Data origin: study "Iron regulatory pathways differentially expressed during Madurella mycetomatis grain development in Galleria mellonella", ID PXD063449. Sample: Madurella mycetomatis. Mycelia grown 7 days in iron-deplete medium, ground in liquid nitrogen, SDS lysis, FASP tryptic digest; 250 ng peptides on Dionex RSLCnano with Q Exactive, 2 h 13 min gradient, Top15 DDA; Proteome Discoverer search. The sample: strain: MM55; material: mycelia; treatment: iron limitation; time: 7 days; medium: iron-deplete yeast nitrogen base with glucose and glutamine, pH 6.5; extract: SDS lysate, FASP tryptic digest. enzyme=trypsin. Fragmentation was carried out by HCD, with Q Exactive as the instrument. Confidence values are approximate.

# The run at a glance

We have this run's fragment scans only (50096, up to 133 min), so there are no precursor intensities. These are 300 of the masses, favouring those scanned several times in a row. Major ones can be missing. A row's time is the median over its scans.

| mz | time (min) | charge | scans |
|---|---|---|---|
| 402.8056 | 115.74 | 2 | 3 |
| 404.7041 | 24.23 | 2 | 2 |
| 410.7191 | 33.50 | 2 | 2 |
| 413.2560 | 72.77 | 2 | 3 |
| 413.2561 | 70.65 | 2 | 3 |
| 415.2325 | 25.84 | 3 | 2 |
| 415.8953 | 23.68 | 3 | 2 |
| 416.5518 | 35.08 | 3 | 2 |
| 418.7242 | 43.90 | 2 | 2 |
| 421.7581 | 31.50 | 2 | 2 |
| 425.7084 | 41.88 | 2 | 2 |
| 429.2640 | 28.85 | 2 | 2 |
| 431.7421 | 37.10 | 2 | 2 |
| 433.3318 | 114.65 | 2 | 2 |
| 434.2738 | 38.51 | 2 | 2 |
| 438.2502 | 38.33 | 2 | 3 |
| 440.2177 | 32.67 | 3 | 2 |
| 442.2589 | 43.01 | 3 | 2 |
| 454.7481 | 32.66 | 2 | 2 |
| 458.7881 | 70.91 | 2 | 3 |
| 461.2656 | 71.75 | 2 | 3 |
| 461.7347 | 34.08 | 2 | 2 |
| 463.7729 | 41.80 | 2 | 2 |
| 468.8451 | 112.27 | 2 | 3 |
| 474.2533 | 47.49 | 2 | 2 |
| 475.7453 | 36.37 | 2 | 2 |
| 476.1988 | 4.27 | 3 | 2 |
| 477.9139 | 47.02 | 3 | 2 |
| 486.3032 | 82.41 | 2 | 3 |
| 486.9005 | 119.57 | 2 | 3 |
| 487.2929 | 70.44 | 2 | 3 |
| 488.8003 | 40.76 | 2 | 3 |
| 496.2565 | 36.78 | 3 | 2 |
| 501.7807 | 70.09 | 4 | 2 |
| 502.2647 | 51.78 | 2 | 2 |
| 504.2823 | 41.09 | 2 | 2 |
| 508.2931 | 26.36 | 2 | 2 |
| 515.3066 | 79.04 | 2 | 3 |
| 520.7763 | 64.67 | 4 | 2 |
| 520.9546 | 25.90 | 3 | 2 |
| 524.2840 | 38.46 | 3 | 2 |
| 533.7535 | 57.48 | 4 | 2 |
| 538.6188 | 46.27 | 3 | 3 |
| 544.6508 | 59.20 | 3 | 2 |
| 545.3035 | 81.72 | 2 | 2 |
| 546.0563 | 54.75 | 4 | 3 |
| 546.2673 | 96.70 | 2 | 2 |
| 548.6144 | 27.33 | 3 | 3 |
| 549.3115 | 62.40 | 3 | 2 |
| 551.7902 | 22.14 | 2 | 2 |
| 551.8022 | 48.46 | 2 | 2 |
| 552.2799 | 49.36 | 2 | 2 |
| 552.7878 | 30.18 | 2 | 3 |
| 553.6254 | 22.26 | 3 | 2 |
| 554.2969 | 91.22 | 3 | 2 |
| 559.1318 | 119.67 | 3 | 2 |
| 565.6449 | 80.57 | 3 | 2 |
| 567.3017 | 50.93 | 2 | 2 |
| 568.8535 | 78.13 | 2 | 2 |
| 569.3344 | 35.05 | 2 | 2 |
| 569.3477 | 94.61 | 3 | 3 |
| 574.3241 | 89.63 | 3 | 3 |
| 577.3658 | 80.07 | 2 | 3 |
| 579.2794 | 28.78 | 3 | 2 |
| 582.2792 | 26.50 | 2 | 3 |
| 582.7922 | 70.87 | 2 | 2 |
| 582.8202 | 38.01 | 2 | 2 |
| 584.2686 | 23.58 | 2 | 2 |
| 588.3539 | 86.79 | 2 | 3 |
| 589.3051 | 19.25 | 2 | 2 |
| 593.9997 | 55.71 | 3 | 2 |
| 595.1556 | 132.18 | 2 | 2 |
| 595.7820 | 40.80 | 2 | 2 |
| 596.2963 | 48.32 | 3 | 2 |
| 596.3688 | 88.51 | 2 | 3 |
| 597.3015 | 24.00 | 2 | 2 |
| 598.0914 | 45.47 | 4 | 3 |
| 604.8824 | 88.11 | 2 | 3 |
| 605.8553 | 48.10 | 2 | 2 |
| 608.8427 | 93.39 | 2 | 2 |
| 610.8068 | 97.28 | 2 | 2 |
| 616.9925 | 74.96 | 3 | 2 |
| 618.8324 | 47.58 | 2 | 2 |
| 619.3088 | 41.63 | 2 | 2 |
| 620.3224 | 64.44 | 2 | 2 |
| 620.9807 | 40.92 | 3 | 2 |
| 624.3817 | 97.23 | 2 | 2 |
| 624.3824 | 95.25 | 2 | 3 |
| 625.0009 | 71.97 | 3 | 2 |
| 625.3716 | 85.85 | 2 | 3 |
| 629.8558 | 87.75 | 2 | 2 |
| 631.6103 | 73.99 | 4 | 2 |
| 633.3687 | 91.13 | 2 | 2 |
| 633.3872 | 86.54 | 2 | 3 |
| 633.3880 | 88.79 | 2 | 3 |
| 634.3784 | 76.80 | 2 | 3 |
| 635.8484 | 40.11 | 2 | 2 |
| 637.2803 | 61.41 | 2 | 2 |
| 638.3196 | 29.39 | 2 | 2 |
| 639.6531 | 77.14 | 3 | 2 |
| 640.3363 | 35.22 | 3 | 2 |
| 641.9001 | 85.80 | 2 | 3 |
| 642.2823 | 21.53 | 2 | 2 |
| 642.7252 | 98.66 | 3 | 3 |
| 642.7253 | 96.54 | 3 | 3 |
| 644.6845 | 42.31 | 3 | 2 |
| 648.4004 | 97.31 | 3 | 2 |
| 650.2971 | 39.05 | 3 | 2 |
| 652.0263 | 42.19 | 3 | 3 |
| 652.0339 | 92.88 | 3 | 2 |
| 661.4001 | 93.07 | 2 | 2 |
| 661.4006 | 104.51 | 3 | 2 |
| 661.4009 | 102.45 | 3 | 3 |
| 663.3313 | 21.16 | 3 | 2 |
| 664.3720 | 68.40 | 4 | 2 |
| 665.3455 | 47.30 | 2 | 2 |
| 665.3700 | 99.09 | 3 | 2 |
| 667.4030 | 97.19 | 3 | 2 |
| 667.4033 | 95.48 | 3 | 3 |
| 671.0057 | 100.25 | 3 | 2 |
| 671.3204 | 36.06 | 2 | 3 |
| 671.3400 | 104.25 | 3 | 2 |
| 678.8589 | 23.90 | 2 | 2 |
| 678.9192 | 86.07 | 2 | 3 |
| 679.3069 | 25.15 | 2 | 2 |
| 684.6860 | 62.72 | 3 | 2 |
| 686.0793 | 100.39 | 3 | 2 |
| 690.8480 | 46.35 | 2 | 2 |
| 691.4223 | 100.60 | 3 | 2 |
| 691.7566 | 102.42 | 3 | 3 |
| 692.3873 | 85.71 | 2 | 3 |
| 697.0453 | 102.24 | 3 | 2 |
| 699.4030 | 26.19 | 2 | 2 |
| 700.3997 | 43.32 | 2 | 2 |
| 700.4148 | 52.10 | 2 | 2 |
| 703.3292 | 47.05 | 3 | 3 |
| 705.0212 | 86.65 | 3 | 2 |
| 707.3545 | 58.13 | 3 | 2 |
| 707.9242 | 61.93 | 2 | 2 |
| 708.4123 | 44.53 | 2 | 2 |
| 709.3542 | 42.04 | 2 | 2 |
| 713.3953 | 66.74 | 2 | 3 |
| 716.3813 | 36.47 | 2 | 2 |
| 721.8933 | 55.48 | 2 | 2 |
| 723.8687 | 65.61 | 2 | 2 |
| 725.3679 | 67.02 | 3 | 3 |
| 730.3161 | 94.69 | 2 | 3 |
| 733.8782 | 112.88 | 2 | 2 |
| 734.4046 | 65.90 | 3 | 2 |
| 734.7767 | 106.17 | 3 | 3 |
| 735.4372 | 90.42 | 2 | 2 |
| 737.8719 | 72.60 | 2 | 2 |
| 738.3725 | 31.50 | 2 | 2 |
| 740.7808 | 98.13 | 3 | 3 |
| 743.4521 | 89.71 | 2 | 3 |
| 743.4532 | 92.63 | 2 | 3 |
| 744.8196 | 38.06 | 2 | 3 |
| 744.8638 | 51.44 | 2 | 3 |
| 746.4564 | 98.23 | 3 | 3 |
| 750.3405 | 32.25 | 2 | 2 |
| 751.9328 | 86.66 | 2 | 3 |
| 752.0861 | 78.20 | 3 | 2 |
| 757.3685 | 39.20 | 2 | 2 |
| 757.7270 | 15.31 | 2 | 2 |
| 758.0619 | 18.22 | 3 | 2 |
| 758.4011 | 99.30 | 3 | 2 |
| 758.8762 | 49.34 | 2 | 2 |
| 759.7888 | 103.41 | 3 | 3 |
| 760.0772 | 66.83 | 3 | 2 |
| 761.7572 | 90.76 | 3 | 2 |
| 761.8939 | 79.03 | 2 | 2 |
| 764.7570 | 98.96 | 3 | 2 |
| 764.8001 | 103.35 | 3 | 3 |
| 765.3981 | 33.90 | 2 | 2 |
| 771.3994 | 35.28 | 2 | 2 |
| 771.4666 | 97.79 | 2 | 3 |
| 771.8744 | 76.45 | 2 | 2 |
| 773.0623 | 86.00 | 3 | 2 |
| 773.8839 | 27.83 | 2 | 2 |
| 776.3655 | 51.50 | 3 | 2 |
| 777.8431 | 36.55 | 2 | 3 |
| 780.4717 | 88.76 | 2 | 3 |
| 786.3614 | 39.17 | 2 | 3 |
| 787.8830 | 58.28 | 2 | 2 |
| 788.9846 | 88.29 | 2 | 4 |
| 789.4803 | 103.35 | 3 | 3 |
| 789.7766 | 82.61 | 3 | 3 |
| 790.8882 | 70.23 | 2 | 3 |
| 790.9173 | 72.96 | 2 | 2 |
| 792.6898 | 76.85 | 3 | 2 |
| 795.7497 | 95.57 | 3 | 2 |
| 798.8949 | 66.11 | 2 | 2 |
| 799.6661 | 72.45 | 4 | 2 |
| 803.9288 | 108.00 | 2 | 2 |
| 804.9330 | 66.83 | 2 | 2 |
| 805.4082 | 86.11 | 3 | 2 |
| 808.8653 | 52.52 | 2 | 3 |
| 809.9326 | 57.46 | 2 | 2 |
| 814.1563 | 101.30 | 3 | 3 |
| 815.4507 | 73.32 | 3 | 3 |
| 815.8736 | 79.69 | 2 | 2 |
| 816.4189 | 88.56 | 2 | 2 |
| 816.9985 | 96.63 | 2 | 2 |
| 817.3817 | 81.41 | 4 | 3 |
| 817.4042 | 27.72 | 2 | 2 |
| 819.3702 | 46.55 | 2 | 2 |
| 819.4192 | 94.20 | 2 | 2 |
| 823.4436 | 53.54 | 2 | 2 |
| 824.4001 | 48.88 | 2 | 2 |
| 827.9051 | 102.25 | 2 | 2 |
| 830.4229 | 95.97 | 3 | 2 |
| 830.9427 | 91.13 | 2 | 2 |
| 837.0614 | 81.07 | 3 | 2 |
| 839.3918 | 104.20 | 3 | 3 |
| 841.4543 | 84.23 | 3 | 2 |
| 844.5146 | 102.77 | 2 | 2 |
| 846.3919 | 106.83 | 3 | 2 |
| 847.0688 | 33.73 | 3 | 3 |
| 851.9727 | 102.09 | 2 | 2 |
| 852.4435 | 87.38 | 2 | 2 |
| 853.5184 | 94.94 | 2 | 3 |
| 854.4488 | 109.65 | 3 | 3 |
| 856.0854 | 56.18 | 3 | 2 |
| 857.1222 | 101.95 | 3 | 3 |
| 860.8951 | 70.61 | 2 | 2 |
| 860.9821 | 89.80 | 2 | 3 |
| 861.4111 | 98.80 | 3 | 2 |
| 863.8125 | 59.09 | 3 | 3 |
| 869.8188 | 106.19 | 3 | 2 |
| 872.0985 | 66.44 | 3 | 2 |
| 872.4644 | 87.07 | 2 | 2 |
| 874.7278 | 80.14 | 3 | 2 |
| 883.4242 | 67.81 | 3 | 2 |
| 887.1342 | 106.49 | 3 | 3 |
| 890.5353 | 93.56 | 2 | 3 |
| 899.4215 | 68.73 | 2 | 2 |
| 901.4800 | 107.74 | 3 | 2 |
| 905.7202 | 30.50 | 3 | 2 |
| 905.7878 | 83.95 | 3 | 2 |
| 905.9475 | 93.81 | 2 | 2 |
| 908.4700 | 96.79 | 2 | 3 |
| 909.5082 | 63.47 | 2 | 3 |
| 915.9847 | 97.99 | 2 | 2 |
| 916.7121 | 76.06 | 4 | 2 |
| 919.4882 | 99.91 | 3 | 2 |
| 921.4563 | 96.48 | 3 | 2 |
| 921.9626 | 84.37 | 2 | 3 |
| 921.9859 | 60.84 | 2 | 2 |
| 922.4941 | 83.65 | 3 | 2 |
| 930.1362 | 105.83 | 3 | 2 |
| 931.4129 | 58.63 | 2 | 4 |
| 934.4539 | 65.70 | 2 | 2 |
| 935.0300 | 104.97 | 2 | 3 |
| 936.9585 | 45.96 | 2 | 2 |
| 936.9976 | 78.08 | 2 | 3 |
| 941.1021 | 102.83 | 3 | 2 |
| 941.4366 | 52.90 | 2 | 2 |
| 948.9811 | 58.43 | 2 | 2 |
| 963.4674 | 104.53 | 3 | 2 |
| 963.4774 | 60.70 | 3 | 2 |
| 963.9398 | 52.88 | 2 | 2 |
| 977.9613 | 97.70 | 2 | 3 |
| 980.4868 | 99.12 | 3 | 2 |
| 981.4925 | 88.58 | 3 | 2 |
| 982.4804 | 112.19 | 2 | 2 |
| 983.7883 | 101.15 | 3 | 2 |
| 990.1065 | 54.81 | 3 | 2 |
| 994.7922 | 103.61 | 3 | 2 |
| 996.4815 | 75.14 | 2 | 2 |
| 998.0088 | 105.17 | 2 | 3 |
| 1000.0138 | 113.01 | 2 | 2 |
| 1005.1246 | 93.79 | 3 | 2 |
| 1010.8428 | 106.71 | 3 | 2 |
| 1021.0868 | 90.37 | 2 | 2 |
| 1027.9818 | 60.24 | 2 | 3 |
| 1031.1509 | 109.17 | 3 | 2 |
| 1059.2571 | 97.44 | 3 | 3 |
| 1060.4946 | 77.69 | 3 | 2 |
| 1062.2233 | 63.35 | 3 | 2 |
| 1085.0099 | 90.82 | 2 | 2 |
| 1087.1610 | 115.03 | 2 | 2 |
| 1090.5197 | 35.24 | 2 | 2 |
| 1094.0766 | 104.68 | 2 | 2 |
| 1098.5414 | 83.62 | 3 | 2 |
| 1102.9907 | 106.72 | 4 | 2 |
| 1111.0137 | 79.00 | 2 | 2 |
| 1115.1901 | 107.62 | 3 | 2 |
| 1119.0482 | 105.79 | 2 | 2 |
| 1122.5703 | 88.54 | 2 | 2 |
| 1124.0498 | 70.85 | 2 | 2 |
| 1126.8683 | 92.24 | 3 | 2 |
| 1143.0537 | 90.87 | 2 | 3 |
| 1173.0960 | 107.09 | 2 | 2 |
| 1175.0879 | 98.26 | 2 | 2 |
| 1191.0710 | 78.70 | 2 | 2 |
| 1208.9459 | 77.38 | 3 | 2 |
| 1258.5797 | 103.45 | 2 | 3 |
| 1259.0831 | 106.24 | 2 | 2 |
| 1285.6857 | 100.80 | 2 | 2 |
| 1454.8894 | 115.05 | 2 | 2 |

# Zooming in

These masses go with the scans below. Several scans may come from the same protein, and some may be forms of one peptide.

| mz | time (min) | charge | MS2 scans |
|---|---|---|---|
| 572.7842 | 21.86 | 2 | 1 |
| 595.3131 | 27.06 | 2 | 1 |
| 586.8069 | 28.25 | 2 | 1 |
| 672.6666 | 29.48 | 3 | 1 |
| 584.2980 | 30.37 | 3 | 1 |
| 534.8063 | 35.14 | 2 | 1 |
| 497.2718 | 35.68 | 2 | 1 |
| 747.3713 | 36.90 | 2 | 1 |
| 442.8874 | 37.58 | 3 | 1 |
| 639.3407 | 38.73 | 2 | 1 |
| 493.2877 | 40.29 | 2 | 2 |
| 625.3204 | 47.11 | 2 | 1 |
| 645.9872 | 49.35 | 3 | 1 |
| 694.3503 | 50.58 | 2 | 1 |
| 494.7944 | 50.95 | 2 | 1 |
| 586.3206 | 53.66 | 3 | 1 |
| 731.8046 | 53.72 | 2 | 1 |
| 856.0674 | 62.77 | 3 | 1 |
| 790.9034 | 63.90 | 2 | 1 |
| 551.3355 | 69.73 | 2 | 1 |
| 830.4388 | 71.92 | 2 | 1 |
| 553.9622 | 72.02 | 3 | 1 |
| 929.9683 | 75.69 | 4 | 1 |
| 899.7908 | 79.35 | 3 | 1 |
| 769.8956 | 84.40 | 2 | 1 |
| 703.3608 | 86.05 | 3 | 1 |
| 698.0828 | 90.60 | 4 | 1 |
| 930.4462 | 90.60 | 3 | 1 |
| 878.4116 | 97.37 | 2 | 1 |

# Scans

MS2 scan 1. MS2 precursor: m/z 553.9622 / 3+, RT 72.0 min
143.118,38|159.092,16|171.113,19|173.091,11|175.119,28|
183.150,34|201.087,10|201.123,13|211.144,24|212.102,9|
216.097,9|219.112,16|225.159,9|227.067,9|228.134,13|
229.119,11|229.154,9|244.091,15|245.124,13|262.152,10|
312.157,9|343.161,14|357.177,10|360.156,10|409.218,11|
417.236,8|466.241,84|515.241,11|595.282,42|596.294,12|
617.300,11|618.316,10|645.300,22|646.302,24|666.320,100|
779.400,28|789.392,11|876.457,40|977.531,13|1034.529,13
Match: GLVQDIASPLAEGFSR 99%
Peak assignments: 143.118 a2, 171.113 b2, 173.091 internal-AE-CO, 175.119 y1, 183.150 internal-PL-CO, 201.087 internal-AE, 201.123 internal-DI-CO, 211.144 internal-PL, 216.097 internal-QD-CO, 228.134 internal-VQ, 229.119 internal-DI, 244.091 internal-QD, 245.124 y2-NH3, 262.152 y2, 343.161 internal-VQD, 357.177 internal-QDI, 409.218 y3, 466.241 y4, 595.282 y5, 666.320 y6, 779.400 y7, 876.457 y8, 977.531 b10-NH3, 1034.529 y10

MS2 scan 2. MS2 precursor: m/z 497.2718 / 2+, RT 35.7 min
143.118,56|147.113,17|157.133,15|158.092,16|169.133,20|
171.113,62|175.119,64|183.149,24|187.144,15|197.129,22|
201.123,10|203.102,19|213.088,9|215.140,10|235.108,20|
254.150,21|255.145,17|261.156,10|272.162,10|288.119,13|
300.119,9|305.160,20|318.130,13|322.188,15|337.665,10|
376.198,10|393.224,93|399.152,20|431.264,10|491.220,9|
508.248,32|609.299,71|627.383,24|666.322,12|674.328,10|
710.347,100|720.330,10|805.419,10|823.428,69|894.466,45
Match: VALTTDAFR 99%
Peak assignments: 143.118 a2, 158.092 y1-NH3, 171.113 b2, 175.119 y1, 187.144 internal-LT-CO, 197.129 internal-LT-H2O, 203.102 internal-TT, 215.140 internal-LT, 288.119 internal-TDA, 300.119 internal-TTD-H2O, 305.160 y2-NH3, 318.130 internal-TTD, 322.188 y2, 376.198 y3-NH3, 393.224 y3, 491.220 y4-NH3, 508.248 y4, 609.299 y5, 710.347 y6, 805.419 y7-H2O, 823.428 y7, 894.466 y8

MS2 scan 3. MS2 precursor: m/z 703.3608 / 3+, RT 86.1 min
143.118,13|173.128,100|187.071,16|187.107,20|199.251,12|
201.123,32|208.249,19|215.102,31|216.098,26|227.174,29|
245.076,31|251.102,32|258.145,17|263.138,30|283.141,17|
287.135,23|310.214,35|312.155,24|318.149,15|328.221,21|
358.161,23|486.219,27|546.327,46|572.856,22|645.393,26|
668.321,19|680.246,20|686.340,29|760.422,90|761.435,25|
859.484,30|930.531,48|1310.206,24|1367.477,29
Match: SLGADEIIDYTAVDVSQALK 90%
Peak assignments: 173.128 a2, 187.071 internal-AD, 187.107 internal-VS, 201.123 b2, 215.102 internal-VD, 216.098 internal-SQ, 227.174 internal-II, 245.076 internal-DE, 258.145 b3, 287.135 internal-SQA, 358.161 internal-DEI, 546.327 y5, 645.393 y6, 668.321 b7-H2O, 686.340 b7, 760.422 y7, 859.484 y8, 930.531 y9

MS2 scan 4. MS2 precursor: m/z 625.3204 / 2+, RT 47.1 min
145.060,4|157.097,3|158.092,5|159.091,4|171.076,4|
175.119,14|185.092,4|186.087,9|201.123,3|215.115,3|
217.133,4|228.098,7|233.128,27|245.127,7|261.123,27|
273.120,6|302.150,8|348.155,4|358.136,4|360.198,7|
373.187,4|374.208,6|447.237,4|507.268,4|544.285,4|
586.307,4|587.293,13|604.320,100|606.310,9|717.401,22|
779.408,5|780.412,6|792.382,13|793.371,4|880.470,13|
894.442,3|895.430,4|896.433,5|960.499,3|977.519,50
Match: GAGSPYLPFGAGR 99%
Peak assignments: 145.060 internal-GS, 157.097 internal-SP-CO, 158.092 a3, 175.119 y1, 185.092 internal-SP, 186.087 b3, 215.115 y2-NH3, 233.128 internal-PY-CO, 245.127 a4, 261.123 internal-PY, 273.120 b4, 302.150 internal-PFG, 348.155 internal-SPY, 360.198 y4, 373.187 internal-PFGA, 374.208 internal-PYL, 507.268 y5, 587.293 y6-NH3, 604.320 y6, 717.401 y7, 880.470 y8, 960.499 y9-NH3, 977.519 y9

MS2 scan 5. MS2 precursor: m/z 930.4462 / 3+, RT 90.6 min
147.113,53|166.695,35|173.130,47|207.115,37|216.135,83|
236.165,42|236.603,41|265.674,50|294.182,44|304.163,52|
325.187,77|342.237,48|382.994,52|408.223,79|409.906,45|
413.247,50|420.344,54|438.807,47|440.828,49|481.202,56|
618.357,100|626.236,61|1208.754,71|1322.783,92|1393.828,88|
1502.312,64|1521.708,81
Match: SKFDESLADLYHDLDMGFSPINFK 90%
Peak assignments: 147.113 y1, 216.135 b2, 294.182 y2, 325.187 internal-PIN, 408.223 y3, 481.202 internal-HDLD, 618.357 y5, 1521.708 b13

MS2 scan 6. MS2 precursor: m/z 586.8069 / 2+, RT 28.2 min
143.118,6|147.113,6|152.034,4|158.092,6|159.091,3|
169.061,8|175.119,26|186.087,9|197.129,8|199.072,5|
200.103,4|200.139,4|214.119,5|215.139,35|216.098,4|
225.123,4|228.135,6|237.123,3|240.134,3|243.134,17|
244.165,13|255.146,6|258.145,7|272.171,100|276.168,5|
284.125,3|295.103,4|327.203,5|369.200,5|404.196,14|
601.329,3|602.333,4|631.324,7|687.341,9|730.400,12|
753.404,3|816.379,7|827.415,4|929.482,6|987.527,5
Match: GQSGIVNIC[Carbamidomethyl]PK 99%
Peak assignments: 147.113 y1, 158.092 a2, 169.061 b2-NH3, 186.087 b2, 240.134 internal-SGI-H2O, 244.165 y2, 258.145 internal-SGI, 327.203 internal-IVN, 404.196 y3, 631.324 y5, 987.527 y9

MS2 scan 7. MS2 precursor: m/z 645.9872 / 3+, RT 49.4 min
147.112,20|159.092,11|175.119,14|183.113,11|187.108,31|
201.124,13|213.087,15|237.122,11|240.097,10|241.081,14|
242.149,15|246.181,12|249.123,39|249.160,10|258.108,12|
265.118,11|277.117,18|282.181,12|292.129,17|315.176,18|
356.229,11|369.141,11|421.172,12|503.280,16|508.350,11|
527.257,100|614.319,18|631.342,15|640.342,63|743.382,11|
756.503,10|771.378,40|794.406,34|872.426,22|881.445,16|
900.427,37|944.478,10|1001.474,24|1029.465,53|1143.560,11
Match: ASRPDIMEELYQEQVK 99%
Peak assignments: 147.112 y1, 213.087 internal-PD, 240.097 internal-QE-H2O, 246.181 y2, 258.108 internal-QE, 292.129 internal-YQ, 315.176 b3, 356.229 y3-H2O, 421.172 internal-YQE, 503.280 y4, 527.257 b5, 614.319 y5-NH3, 631.342 y5, 640.342 b6, 743.382 a7, 771.378 b7, 794.406 y6, 872.426 a8, 900.427 b8, 1001.474 a9, 1029.465 b9

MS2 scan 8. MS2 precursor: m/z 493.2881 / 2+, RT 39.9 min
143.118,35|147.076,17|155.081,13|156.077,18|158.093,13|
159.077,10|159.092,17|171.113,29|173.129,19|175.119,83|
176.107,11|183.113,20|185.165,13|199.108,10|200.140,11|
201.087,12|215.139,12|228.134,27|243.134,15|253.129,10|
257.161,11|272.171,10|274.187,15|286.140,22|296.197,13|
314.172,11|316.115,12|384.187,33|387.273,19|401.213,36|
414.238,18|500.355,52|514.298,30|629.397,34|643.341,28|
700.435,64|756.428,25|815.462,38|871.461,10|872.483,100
Match: LGDAELLVR 99%
Peak assignments: 143.118 a2, 158.093 y1-NH3, 171.113 b2, 175.119 y1, 201.087 internal-AE, 215.139 internal-EL-CO, 243.134 internal-EL, 257.161 y2-NH3, 274.187 y2, 286.140 b3, 314.172 internal-AEL, 316.115 internal-DAE, 387.273 y3, 500.355 y4, 629.397 y5, 700.435 y6, 815.462 y7, 872.483 y8

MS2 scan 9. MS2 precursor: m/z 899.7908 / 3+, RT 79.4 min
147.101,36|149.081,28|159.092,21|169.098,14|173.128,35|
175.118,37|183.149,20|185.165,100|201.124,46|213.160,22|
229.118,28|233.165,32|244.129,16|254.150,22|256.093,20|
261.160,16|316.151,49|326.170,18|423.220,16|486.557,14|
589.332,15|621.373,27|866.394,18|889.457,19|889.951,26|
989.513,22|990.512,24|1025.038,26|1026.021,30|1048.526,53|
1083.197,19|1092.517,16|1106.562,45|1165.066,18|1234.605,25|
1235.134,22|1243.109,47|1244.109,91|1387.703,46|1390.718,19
Match: VIGTDYASLFSRPLEPANIYWER 90%
Peak assignments: 159.092 immonium W, 169.098 internal-PA, 173.128 internal-SL-CO, 175.118 y1, 185.165 a2, 201.124 internal-SL, 213.160 b2, 233.165 internal-LF-CO, 261.160 internal-LF, 889.457 y14(2+), 889.951 y14(2+)+i, 989.513 y16(2+), 1025.038 y17(2+), 1048.526 y8, 1106.562 y18(2+), 1234.605 y21-NH3(2+), 1243.109 y21(2+), 1387.703 y11, 1390.718 b13-NH3

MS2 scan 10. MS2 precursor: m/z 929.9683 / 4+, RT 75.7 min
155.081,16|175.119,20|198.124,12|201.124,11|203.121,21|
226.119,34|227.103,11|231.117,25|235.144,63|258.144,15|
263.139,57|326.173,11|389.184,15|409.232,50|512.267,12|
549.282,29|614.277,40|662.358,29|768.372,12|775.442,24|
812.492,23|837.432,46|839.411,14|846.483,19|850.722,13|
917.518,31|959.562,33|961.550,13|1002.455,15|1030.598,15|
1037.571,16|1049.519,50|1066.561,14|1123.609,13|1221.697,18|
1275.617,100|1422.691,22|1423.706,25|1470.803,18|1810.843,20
Match: YVIPTNHVLLAAPGVSASDPQYFPEPDLWEPHR picked at isotope +1 90%
Peak assignments: 155.081 internal-PG, 175.119 y1, 198.124 internal-PQ-CO, 226.119 internal-PQ, 227.103 internal-PE, 235.144 a2, 258.144 internal-VSA, 263.139 b2, 326.173 internal-PDL, 389.184 internal-PQY, 409.232 y3, 549.282 internal-PTNHV, 662.358 internal-PTNHVL, 837.432 y6, 1037.571 b9, 1049.519 y8, 1221.697 b11, 1275.617 y10, 1422.691 y11, 1423.706 y11+i, 1810.843 y14

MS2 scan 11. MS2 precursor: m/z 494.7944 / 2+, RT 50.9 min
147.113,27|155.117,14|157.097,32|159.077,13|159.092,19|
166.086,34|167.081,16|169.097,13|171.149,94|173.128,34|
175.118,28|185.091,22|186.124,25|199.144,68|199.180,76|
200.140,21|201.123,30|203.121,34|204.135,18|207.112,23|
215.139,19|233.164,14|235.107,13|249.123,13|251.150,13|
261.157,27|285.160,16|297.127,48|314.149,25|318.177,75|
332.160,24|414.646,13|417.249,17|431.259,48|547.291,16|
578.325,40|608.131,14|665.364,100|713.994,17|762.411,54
Match: LIPSFLGGGK 99%
Peak assignments: 147.113 y1, 186.124 y2-H2O, 199.180 a2, 204.135 y2, 261.157 y3, 314.149 internal-PSF-H2O, 318.177 y4, 332.160 internal-PSF, 431.259 y5, 578.325 y6, 665.364 y7, 762.411 y8

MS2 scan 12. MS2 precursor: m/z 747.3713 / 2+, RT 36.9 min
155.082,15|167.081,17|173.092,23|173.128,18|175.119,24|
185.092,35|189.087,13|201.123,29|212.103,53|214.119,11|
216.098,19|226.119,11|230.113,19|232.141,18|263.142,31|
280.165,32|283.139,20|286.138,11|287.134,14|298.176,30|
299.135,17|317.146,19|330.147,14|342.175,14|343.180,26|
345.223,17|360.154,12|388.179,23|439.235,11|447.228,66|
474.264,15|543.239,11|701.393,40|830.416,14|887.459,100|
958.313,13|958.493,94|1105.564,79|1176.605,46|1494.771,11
Match: TSQAFAGEVQEIGR picked at isotope +1 99%
Peak assignments: 175.119 y1, 189.087 b2, 216.098 internal-SQ, 232.141 y2, 286.138 internal-GEV, 287.134 internal-SQA, 299.135 b3-H2O, 317.146 b3, 345.223 y3, 388.179 b4, 474.264 y4, 701.393 y6, 887.459 y8, 958.493 y9, 1105.564 y10, 1176.605 y11

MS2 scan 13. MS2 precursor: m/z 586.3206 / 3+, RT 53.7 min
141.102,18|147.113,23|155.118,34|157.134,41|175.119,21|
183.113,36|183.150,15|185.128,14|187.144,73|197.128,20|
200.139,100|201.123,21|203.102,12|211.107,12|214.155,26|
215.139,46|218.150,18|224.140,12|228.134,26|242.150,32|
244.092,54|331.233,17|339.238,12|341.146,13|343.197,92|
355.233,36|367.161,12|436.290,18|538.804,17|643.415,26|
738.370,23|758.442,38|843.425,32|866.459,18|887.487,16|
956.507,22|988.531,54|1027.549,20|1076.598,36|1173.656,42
Match: NLGADLPPLKYEDLAK 99%
Peak assignments: 147.113 y1, 200.139 a2, 201.123 y2-NH3, 211.107 b2-NH3, 218.150 y2, 228.134 b2, 242.150 internal-LGA, 244.092 internal-GAD, 331.233 y3, 339.238 internal-PLK, 436.290 internal-PPLK, 538.804 y9(2+), 738.370 y6, 866.459 y7, 1076.598 y9, 1173.656 y10

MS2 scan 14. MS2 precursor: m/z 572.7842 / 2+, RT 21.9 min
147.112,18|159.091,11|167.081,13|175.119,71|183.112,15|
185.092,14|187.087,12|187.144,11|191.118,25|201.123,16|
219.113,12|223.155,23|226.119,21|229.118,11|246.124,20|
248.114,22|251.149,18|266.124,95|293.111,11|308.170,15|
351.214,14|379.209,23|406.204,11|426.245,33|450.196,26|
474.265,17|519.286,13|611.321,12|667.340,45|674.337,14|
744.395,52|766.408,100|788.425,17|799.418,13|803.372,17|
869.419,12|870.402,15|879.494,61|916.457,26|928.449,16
Match: LDGDPQLSGSR 99%
Peak assignments: 175.119 y1, 201.123 a2, 229.118 b2, 406.204 y4, 519.286 y5, 744.395 y7, 916.457 y9

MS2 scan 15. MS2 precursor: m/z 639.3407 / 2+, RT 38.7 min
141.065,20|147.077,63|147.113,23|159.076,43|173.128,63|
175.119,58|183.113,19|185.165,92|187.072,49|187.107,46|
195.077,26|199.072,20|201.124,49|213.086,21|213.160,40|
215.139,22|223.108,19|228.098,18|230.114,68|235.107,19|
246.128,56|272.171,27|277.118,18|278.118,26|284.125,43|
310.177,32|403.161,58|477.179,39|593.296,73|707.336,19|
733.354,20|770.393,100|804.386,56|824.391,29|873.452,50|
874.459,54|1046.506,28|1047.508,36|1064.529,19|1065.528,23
Match: VLSASINPADYK 90%
Peak assignments: 147.113 y1, 185.165 a2, 213.160 b2, 284.125 internal-PAD, 310.177 y2, 593.296 y5, 707.336 y6, 1047.508 y10-H2O, 1065.528 y10

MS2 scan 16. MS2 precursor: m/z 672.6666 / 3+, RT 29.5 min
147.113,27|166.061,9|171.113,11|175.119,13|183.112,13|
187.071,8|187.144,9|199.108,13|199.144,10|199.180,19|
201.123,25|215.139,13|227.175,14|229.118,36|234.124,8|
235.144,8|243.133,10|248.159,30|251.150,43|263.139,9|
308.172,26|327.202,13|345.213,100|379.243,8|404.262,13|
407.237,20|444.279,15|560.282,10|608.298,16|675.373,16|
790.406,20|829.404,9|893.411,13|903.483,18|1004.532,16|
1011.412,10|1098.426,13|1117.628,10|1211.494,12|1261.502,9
Match: IDAQQHGTC[Carbamidomethyl]AEYVVVPTK 90%
Peak assignments: 147.113 y1, 201.123 a2, 229.118 b2, 248.159 y2, 327.202 y3-H2O, 345.213 y3, 444.279 y4, 1011.412 b9, 1211.494 b11

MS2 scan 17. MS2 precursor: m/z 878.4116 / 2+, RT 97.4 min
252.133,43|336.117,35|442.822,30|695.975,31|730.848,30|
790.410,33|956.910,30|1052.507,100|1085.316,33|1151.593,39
Match: YGDPTAVFDLLEEMR 90%
Peak assignments: 336.117 b3, 790.410 y6, 1052.507 y8, 1151.593 y9

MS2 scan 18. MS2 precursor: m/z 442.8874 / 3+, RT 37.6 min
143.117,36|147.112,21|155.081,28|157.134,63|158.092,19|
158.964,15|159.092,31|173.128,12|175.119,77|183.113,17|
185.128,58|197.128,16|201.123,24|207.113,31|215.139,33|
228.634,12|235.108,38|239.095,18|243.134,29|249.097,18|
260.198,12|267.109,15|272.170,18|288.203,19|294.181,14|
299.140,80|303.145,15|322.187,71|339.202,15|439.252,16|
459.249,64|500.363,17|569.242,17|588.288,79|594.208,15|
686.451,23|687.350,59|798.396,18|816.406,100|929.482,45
Match: YYALEVEHFR 98%
Peak assignments: 157.134 internal-AL-CO, 158.092 y1-NH3, 175.119 y1, 185.128 internal-AL, 207.113 internal-YA-CO, 215.139 internal-LE-CO, 235.108 internal-YA, 243.134 internal-LE, 249.097 internal-EH-H2O, 267.109 internal-EH, 299.140 a2, 322.187 y2, 459.249 y3, 588.288 y4, 687.350 y5, 798.396 y6-H2O, 816.406 y6, 929.482 y7

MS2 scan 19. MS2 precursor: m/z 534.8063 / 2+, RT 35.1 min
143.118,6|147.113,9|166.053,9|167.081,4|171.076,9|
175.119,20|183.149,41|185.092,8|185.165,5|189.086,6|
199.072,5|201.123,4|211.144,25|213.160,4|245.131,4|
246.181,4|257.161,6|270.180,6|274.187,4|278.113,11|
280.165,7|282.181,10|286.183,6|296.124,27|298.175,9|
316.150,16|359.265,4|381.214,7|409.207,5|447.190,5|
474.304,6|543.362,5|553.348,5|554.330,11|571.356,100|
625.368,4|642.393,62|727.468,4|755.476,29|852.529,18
Match: ESPLAPSIVR 99%
Peak assignments: 167.081 internal-SP-H2O, 175.119 y1, 183.149 internal-PL-CO, 185.092 internal-SP, 185.165 internal-IV-CO, 189.086 a2, 199.072 b2-H2O, 201.123 internal-SI, 211.144 internal-PL, 213.160 internal-IV, 257.161 y2-NH3, 274.187 y2, 280.165 internal-SPL-H2O, 282.181 internal-PLA, 286.183 y5(2+), 296.124 b3-H2O, 298.175 internal-SPL, 409.207 b4-H2O, 474.304 y4, 553.348 y5-H2O, 554.330 y5-NH3, 571.356 y5, 625.368 y6-NH3, 642.393 y6, 755.476 y7, 852.529 y8

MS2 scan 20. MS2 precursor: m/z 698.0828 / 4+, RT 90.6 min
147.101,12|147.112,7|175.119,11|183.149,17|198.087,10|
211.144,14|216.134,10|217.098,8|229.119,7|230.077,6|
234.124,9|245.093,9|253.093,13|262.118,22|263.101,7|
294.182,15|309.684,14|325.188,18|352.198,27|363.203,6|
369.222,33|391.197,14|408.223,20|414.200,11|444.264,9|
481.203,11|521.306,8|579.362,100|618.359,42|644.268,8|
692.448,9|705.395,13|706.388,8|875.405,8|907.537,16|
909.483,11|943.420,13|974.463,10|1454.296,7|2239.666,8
The same neutral mass as scan 5, at another charge and at about the same time. Recurring here: that scan's b2, y1, y2, y3 and y5.
Match: SKFDESLADLYHDLDMGFSPINFK 90%
Peak assignments: 147.112 y1, 216.134 b2, 294.182 y2, 309.684 y5(2+), 325.188 internal-PIN, 363.203 b3, 391.197 y3-NH3, 408.223 y3, 481.203 internal-HDLD, 521.306 y4, 618.359 y5, 705.395 y6, 875.405 b15(2+), 909.483 y8

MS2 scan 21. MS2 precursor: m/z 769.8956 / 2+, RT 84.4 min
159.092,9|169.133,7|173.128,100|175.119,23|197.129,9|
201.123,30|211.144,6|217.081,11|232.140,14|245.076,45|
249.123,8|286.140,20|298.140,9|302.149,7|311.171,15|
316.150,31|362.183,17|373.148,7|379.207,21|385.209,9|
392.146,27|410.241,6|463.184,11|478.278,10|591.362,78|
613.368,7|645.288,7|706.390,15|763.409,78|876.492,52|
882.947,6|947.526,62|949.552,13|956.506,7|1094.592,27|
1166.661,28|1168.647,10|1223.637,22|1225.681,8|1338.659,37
Match: TVDEFAIGDLVFGR 99%
Peak assignments: 173.128 a2, 175.119 y1, 201.123 b2, 217.081 internal-DE-CO, 232.140 y2, 245.076 internal-DE, 286.140 internal-IGD, 298.140 b3-H2O, 316.150 b3, 362.183 y3-NH3, 379.207 y3, 385.209 internal-GDLV, 392.146 internal-DEF, 463.184 internal-DEFA, 478.278 y4, 591.362 y5, 645.288 b6-H2O, 706.390 y6, 763.409 y7, 876.492 y8, 947.526 y9, 1094.592 y10, 1223.637 y11, 1338.659 y12

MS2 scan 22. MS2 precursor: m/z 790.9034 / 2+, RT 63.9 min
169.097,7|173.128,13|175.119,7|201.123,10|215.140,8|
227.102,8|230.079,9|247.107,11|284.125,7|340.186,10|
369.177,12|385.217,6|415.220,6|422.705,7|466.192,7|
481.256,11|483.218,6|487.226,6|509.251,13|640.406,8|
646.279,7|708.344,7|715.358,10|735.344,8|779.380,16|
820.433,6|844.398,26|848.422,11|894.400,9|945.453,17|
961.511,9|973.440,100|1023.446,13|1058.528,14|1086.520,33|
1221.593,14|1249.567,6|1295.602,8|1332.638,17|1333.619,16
Match: IRDVC[Carbamidomethyl]AEEIYTVL 99%
Peak assignments: 173.128 internal-TV-CO, 201.123 internal-TV, 385.217 b3, 422.705 b7(2+), 487.226 b8(2+), 715.358 b6, 844.398 b7, 973.440 b8, 1058.528 a9, 1086.520 b9, 1221.593 a10, 1249.567 b10, 1332.638 b11-H2O, 1333.619 b11-NH3

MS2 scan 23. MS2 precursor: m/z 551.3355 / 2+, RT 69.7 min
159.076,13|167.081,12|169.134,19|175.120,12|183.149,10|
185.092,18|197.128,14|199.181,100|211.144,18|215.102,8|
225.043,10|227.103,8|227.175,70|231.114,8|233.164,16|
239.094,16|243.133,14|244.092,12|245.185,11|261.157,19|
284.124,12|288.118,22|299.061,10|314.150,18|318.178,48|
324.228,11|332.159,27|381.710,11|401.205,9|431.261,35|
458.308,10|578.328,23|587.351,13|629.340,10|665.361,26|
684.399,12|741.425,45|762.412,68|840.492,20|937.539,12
Against scan 11, the neutral mass is about 113.08 Da heavier. Recurring here: scan 11's y3, y4, y5, y6, y7 and y8.
Match: LLIPSFLGGGK 99%
Peak assignments: 167.081 internal-PS-H2O, 183.149 internal-IP-CO, 185.092 internal-PS, 199.181 a2, 211.144 internal-IP, 227.175 b2, 261.157 y3, 314.150 internal-PSF-H2O, 318.178 y4, 324.228 internal-LIP, 332.159 internal-PSF, 381.710 y8(2+), 431.261 y5, 578.328 y6, 665.361 y7, 762.412 y8
Likely interfering peptide: TGEIVDVPVGPELLGR (3+), giving 159.076 b2, 175.120 y1, 288.118 b3, 401.205 b4, 458.308 y4, 587.351 y5, 684.399 y6, 741.425 y7, 840.492 y8, 937.539 y9

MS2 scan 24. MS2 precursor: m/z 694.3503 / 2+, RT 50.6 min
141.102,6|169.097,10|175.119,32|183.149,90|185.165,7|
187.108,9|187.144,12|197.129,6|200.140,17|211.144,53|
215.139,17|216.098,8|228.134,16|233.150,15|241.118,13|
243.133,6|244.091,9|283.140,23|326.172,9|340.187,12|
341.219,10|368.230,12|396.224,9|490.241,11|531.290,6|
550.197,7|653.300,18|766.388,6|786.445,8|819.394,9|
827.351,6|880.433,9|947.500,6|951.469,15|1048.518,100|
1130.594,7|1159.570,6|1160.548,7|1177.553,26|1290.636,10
Match: PLEPANIYWER 99%
Peak assignments: 141.102 internal-PA-CO, 169.097 internal-PA, 175.119 y1, 183.149 a2, 200.140 internal-NI-CO, 211.144 b2, 215.139 internal-LE-CO, 228.134 internal-NI, 243.133 internal-LE, 283.140 internal-PAN, 340.187 b3, 396.224 internal-PANI, 490.241 y3, 653.300 y4, 766.388 y5, 880.433 y6, 951.469 y7, 1048.518 y8, 1160.548 y9-NH3, 1177.553 y9, 1290.636 y10

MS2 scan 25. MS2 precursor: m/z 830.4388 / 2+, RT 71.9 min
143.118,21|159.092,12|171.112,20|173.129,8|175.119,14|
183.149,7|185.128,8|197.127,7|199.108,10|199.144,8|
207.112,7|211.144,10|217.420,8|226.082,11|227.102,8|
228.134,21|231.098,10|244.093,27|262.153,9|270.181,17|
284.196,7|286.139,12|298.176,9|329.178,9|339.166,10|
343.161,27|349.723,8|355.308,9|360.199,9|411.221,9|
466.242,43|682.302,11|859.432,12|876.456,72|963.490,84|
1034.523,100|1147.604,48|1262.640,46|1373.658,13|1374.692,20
The same neutral mass as scan 1, at another charge and at about the same time. Recurring here: scan 1's b2, y1, y2, y4, y8 and y10.
Match: GLVQDIASPLAEGFSR 99%
Peak assignments: 143.118 a2, 171.112 b2, 175.119 y1, 183.149 internal-PL-CO, 185.128 internal-IA, 211.144 internal-PL, 228.134 internal-VQ, 244.093 internal-QD, 262.153 y2, 270.181 b3, 298.176 internal-SPL, 343.161 internal-VQD, 411.221 internal-PLAE, 466.242 y4, 859.432 y8-NH3, 876.456 y8, 963.490 y9, 1034.523 y10, 1147.604 y11, 1262.640 y12, 1373.658 y13-NH3

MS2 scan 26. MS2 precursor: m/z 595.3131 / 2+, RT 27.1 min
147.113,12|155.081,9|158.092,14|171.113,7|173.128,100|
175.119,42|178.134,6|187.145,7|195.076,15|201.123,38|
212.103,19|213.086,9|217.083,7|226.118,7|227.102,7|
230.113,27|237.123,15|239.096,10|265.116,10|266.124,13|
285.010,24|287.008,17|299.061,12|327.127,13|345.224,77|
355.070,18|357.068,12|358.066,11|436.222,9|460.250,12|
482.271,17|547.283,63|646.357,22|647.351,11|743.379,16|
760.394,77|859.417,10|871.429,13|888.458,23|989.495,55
Match: SITQNVSDGLR 99%
Peak assignments: 158.092 y1-NH3, 171.113 internal-GL, 173.128 a2, 175.119 y1, 201.123 b2, 212.103 internal-TQ-H2O, 230.113 internal-TQ, 345.224 y3, 436.222 y8-NH3(2+), 460.250 y4, 547.283 y5, 646.357 y6, 760.394 y7, 871.429 y8-NH3, 888.458 y8, 989.495 y9

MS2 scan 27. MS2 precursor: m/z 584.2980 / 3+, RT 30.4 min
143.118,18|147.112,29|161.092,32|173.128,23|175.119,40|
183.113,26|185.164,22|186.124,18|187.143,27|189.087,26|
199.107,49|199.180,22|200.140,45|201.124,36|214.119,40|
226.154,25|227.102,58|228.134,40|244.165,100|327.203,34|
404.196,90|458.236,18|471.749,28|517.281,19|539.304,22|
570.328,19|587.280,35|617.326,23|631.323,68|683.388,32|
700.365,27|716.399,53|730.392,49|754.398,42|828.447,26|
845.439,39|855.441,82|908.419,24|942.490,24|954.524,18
Relative to scan 6, this peptide measures about 578.27 Da heavier. Shared peaks include scan 6's y1, y2, y3 and y5.
Match: TSDFKGQSGIVNIC[Carbamidomethyl]PK 99%
Peak assignments: 147.112 y1, 161.092 a2, 189.087 b2, 226.154 y2-H2O, 244.165 y2, 327.203 internal-IVN, 404.196 y3, 517.281 y4, 631.323 y5, 730.392 y6, 908.419 b9

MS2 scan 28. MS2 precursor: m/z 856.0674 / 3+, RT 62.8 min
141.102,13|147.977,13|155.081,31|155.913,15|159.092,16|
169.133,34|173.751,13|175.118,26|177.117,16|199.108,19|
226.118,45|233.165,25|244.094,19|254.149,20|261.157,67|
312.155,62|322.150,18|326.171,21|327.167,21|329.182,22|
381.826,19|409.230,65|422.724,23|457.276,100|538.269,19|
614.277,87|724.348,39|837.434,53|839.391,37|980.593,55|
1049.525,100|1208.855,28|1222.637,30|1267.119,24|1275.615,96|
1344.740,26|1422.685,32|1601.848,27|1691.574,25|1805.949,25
Match: AAPGVSASDPQYFPEPDLWEPHR 90%
Peak assignments: 159.092 immonium W, 175.118 y1, 226.118 internal-APG, 254.149 internal-PGV, 326.171 internal-PDL, 409.230 y3, 538.269 y4, 724.348 y5, 837.434 y6, 1049.525 y8, 1275.615 y10, 1422.685 y11

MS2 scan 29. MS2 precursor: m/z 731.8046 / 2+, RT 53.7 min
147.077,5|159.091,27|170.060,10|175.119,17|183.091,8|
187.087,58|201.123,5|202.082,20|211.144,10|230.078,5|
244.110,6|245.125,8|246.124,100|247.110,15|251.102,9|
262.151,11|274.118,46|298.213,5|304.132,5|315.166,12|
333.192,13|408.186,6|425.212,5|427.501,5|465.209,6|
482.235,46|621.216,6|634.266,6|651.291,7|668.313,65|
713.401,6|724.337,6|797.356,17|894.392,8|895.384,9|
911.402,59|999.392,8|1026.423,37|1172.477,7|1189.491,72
Match: none found

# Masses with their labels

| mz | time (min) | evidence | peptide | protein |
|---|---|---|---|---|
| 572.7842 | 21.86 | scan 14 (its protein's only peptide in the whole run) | LDGDPQLSGSR | CENP-B protein 2 (A0A175W0J5) (rests on one peptide) |
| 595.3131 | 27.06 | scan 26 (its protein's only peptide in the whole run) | SITQNVSDGLR | ATP-dependent permease MDL1, mitochondrial (A0A175W544) (rests on one peptide) |
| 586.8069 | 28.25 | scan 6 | GQSGIVNIC[Carbamidomethyl]PK | Eburicol 14-alpha-demethylase (A0A175W9Q1) |
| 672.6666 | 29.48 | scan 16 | IDAQQHGTC[Carbamidomethyl]AEYVVVPTK | Reticulon-4-interacting protein 1, mitochondrial (A0A175VNT9) |
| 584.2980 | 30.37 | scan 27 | TSDFKGQSGIVNIC[Carbamidomethyl]PK | Eburicol 14-alpha-demethylase (A0A175W9Q1) |
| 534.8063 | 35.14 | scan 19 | ESPLAPSIVR | Eburicol 14-alpha-demethylase (A0A175W9Q1) |
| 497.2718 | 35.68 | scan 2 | VALTTDAFR | Eburicol 14-alpha-demethylase (A0A175W9Q1) |
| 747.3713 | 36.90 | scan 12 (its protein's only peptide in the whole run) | TSQAFAGEVQEIGR picked at isotope +1 | ATP-dependent permease MDL1, mitochondrial (A0A175W544) (rests on one peptide) |
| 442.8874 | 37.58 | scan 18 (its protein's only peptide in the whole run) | YYALEVEHFR | COP9 signalosome complex subunit 5 (A0A175VXA5) (rests on one peptide) |
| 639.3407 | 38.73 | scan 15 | VLSASINPADYK | Reticulon-4-interacting protein 1, mitochondrial (A0A175VNT9) |
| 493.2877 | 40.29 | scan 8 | LGDAELLVR | Reticulon-4-interacting protein 1, mitochondrial (A0A175VNT9) |
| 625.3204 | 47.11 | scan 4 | GAGSPYLPFGAGR | Eburicol 14-alpha-demethylase (A0A175W9Q1) |
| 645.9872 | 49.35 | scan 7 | ASRPDIMEELYQEQVK | Eburicol 14-alpha-demethylase (A0A175W9Q1) |
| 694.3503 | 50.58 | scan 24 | PLEPANIYWER | Eburicol 14-alpha-demethylase (A0A175W9Q1) |
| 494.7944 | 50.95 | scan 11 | LIPSFLGGGK | Reticulon-4-interacting protein 1, mitochondrial (A0A175VNT9) |
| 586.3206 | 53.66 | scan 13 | NLGADLPPLKYEDLAK | Eburicol 14-alpha-demethylase (A0A175W9Q1) |
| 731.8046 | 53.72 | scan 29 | unknown | - |
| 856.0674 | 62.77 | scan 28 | AAPGVSASDPQYFPEPDLWEPHR | Eburicol 14-alpha-demethylase (A0A175W9Q1) |
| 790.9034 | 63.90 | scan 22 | IRDVC[Carbamidomethyl]AEEIYTVL | Eburicol 14-alpha-demethylase (A0A175W9Q1) |
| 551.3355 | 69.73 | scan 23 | LLIPSFLGGGK | Reticulon-4-interacting protein 1, mitochondrial (A0A175VNT9) |
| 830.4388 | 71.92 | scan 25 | GLVQDIASPLAEGFSR | Eburicol 14-alpha-demethylase (A0A175W9Q1) |
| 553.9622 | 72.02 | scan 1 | GLVQDIASPLAEGFSR | Eburicol 14-alpha-demethylase (A0A175W9Q1) |
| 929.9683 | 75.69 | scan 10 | YVIPTNHVLLAAPGVSASDPQYFPEPDLWEPHR picked at isotope +1 | Eburicol 14-alpha-demethylase (A0A175W9Q1) |
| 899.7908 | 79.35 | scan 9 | VIGTDYASLFSRPLEPANIYWER | Eburicol 14-alpha-demethylase (A0A175W9Q1) |
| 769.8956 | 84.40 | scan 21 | TVDEFAIGDLVFGR | Reticulon-4-interacting protein 1, mitochondrial (A0A175VNT9) |
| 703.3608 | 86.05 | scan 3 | SLGADEIIDYTAVDVSQALK | Reticulon-4-interacting protein 1, mitochondrial (A0A175VNT9) |
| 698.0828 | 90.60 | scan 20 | SKFDESLADLYHDLDMGFSPINFK | Eburicol 14-alpha-demethylase (A0A175W9Q1) |
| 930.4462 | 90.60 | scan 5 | SKFDESLADLYHDLDMGFSPINFK | Eburicol 14-alpha-demethylase (A0A175W9Q1) |
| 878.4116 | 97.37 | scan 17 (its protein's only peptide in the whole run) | YGDPTAVFDLLEEMR | Mtf2-like C-terminal domain-containing protein (A0A175WAA4) (rests on one peptide) |

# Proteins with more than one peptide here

- Scans 1, 2, 4, 5, 6, 7, 9, 10, 13, 19, 20, 22, 24, 25, 27 and 28: 14 peptides of Eburicol 14-alpha-demethylase (MMYC01_202883, A0A175W9Q1). These scans cover residues 2-17, 113-125, 152-160, 177-192, 212-235, 323-354, 390-422, 426-435, 456-468 and 503-525 of its 529 residues.
- Scans 3, 8, 11, 15, 16, 21 and 23: 7 peptides of Reticulon-4-interacting protein 1, mitochondrial (MMYC01_210091, A0A175VNT9). These scans cover residues 41-61, 93-124, 200-219 and 271-281 of its 310 residues.
- Scans 12 and 26: 2 peptides of ATP-dependent permease MDL1, mitochondrial (MMYC01_204756, A0A175W544). These scans cover residues 313-323 and 391-404 of its 806 residues.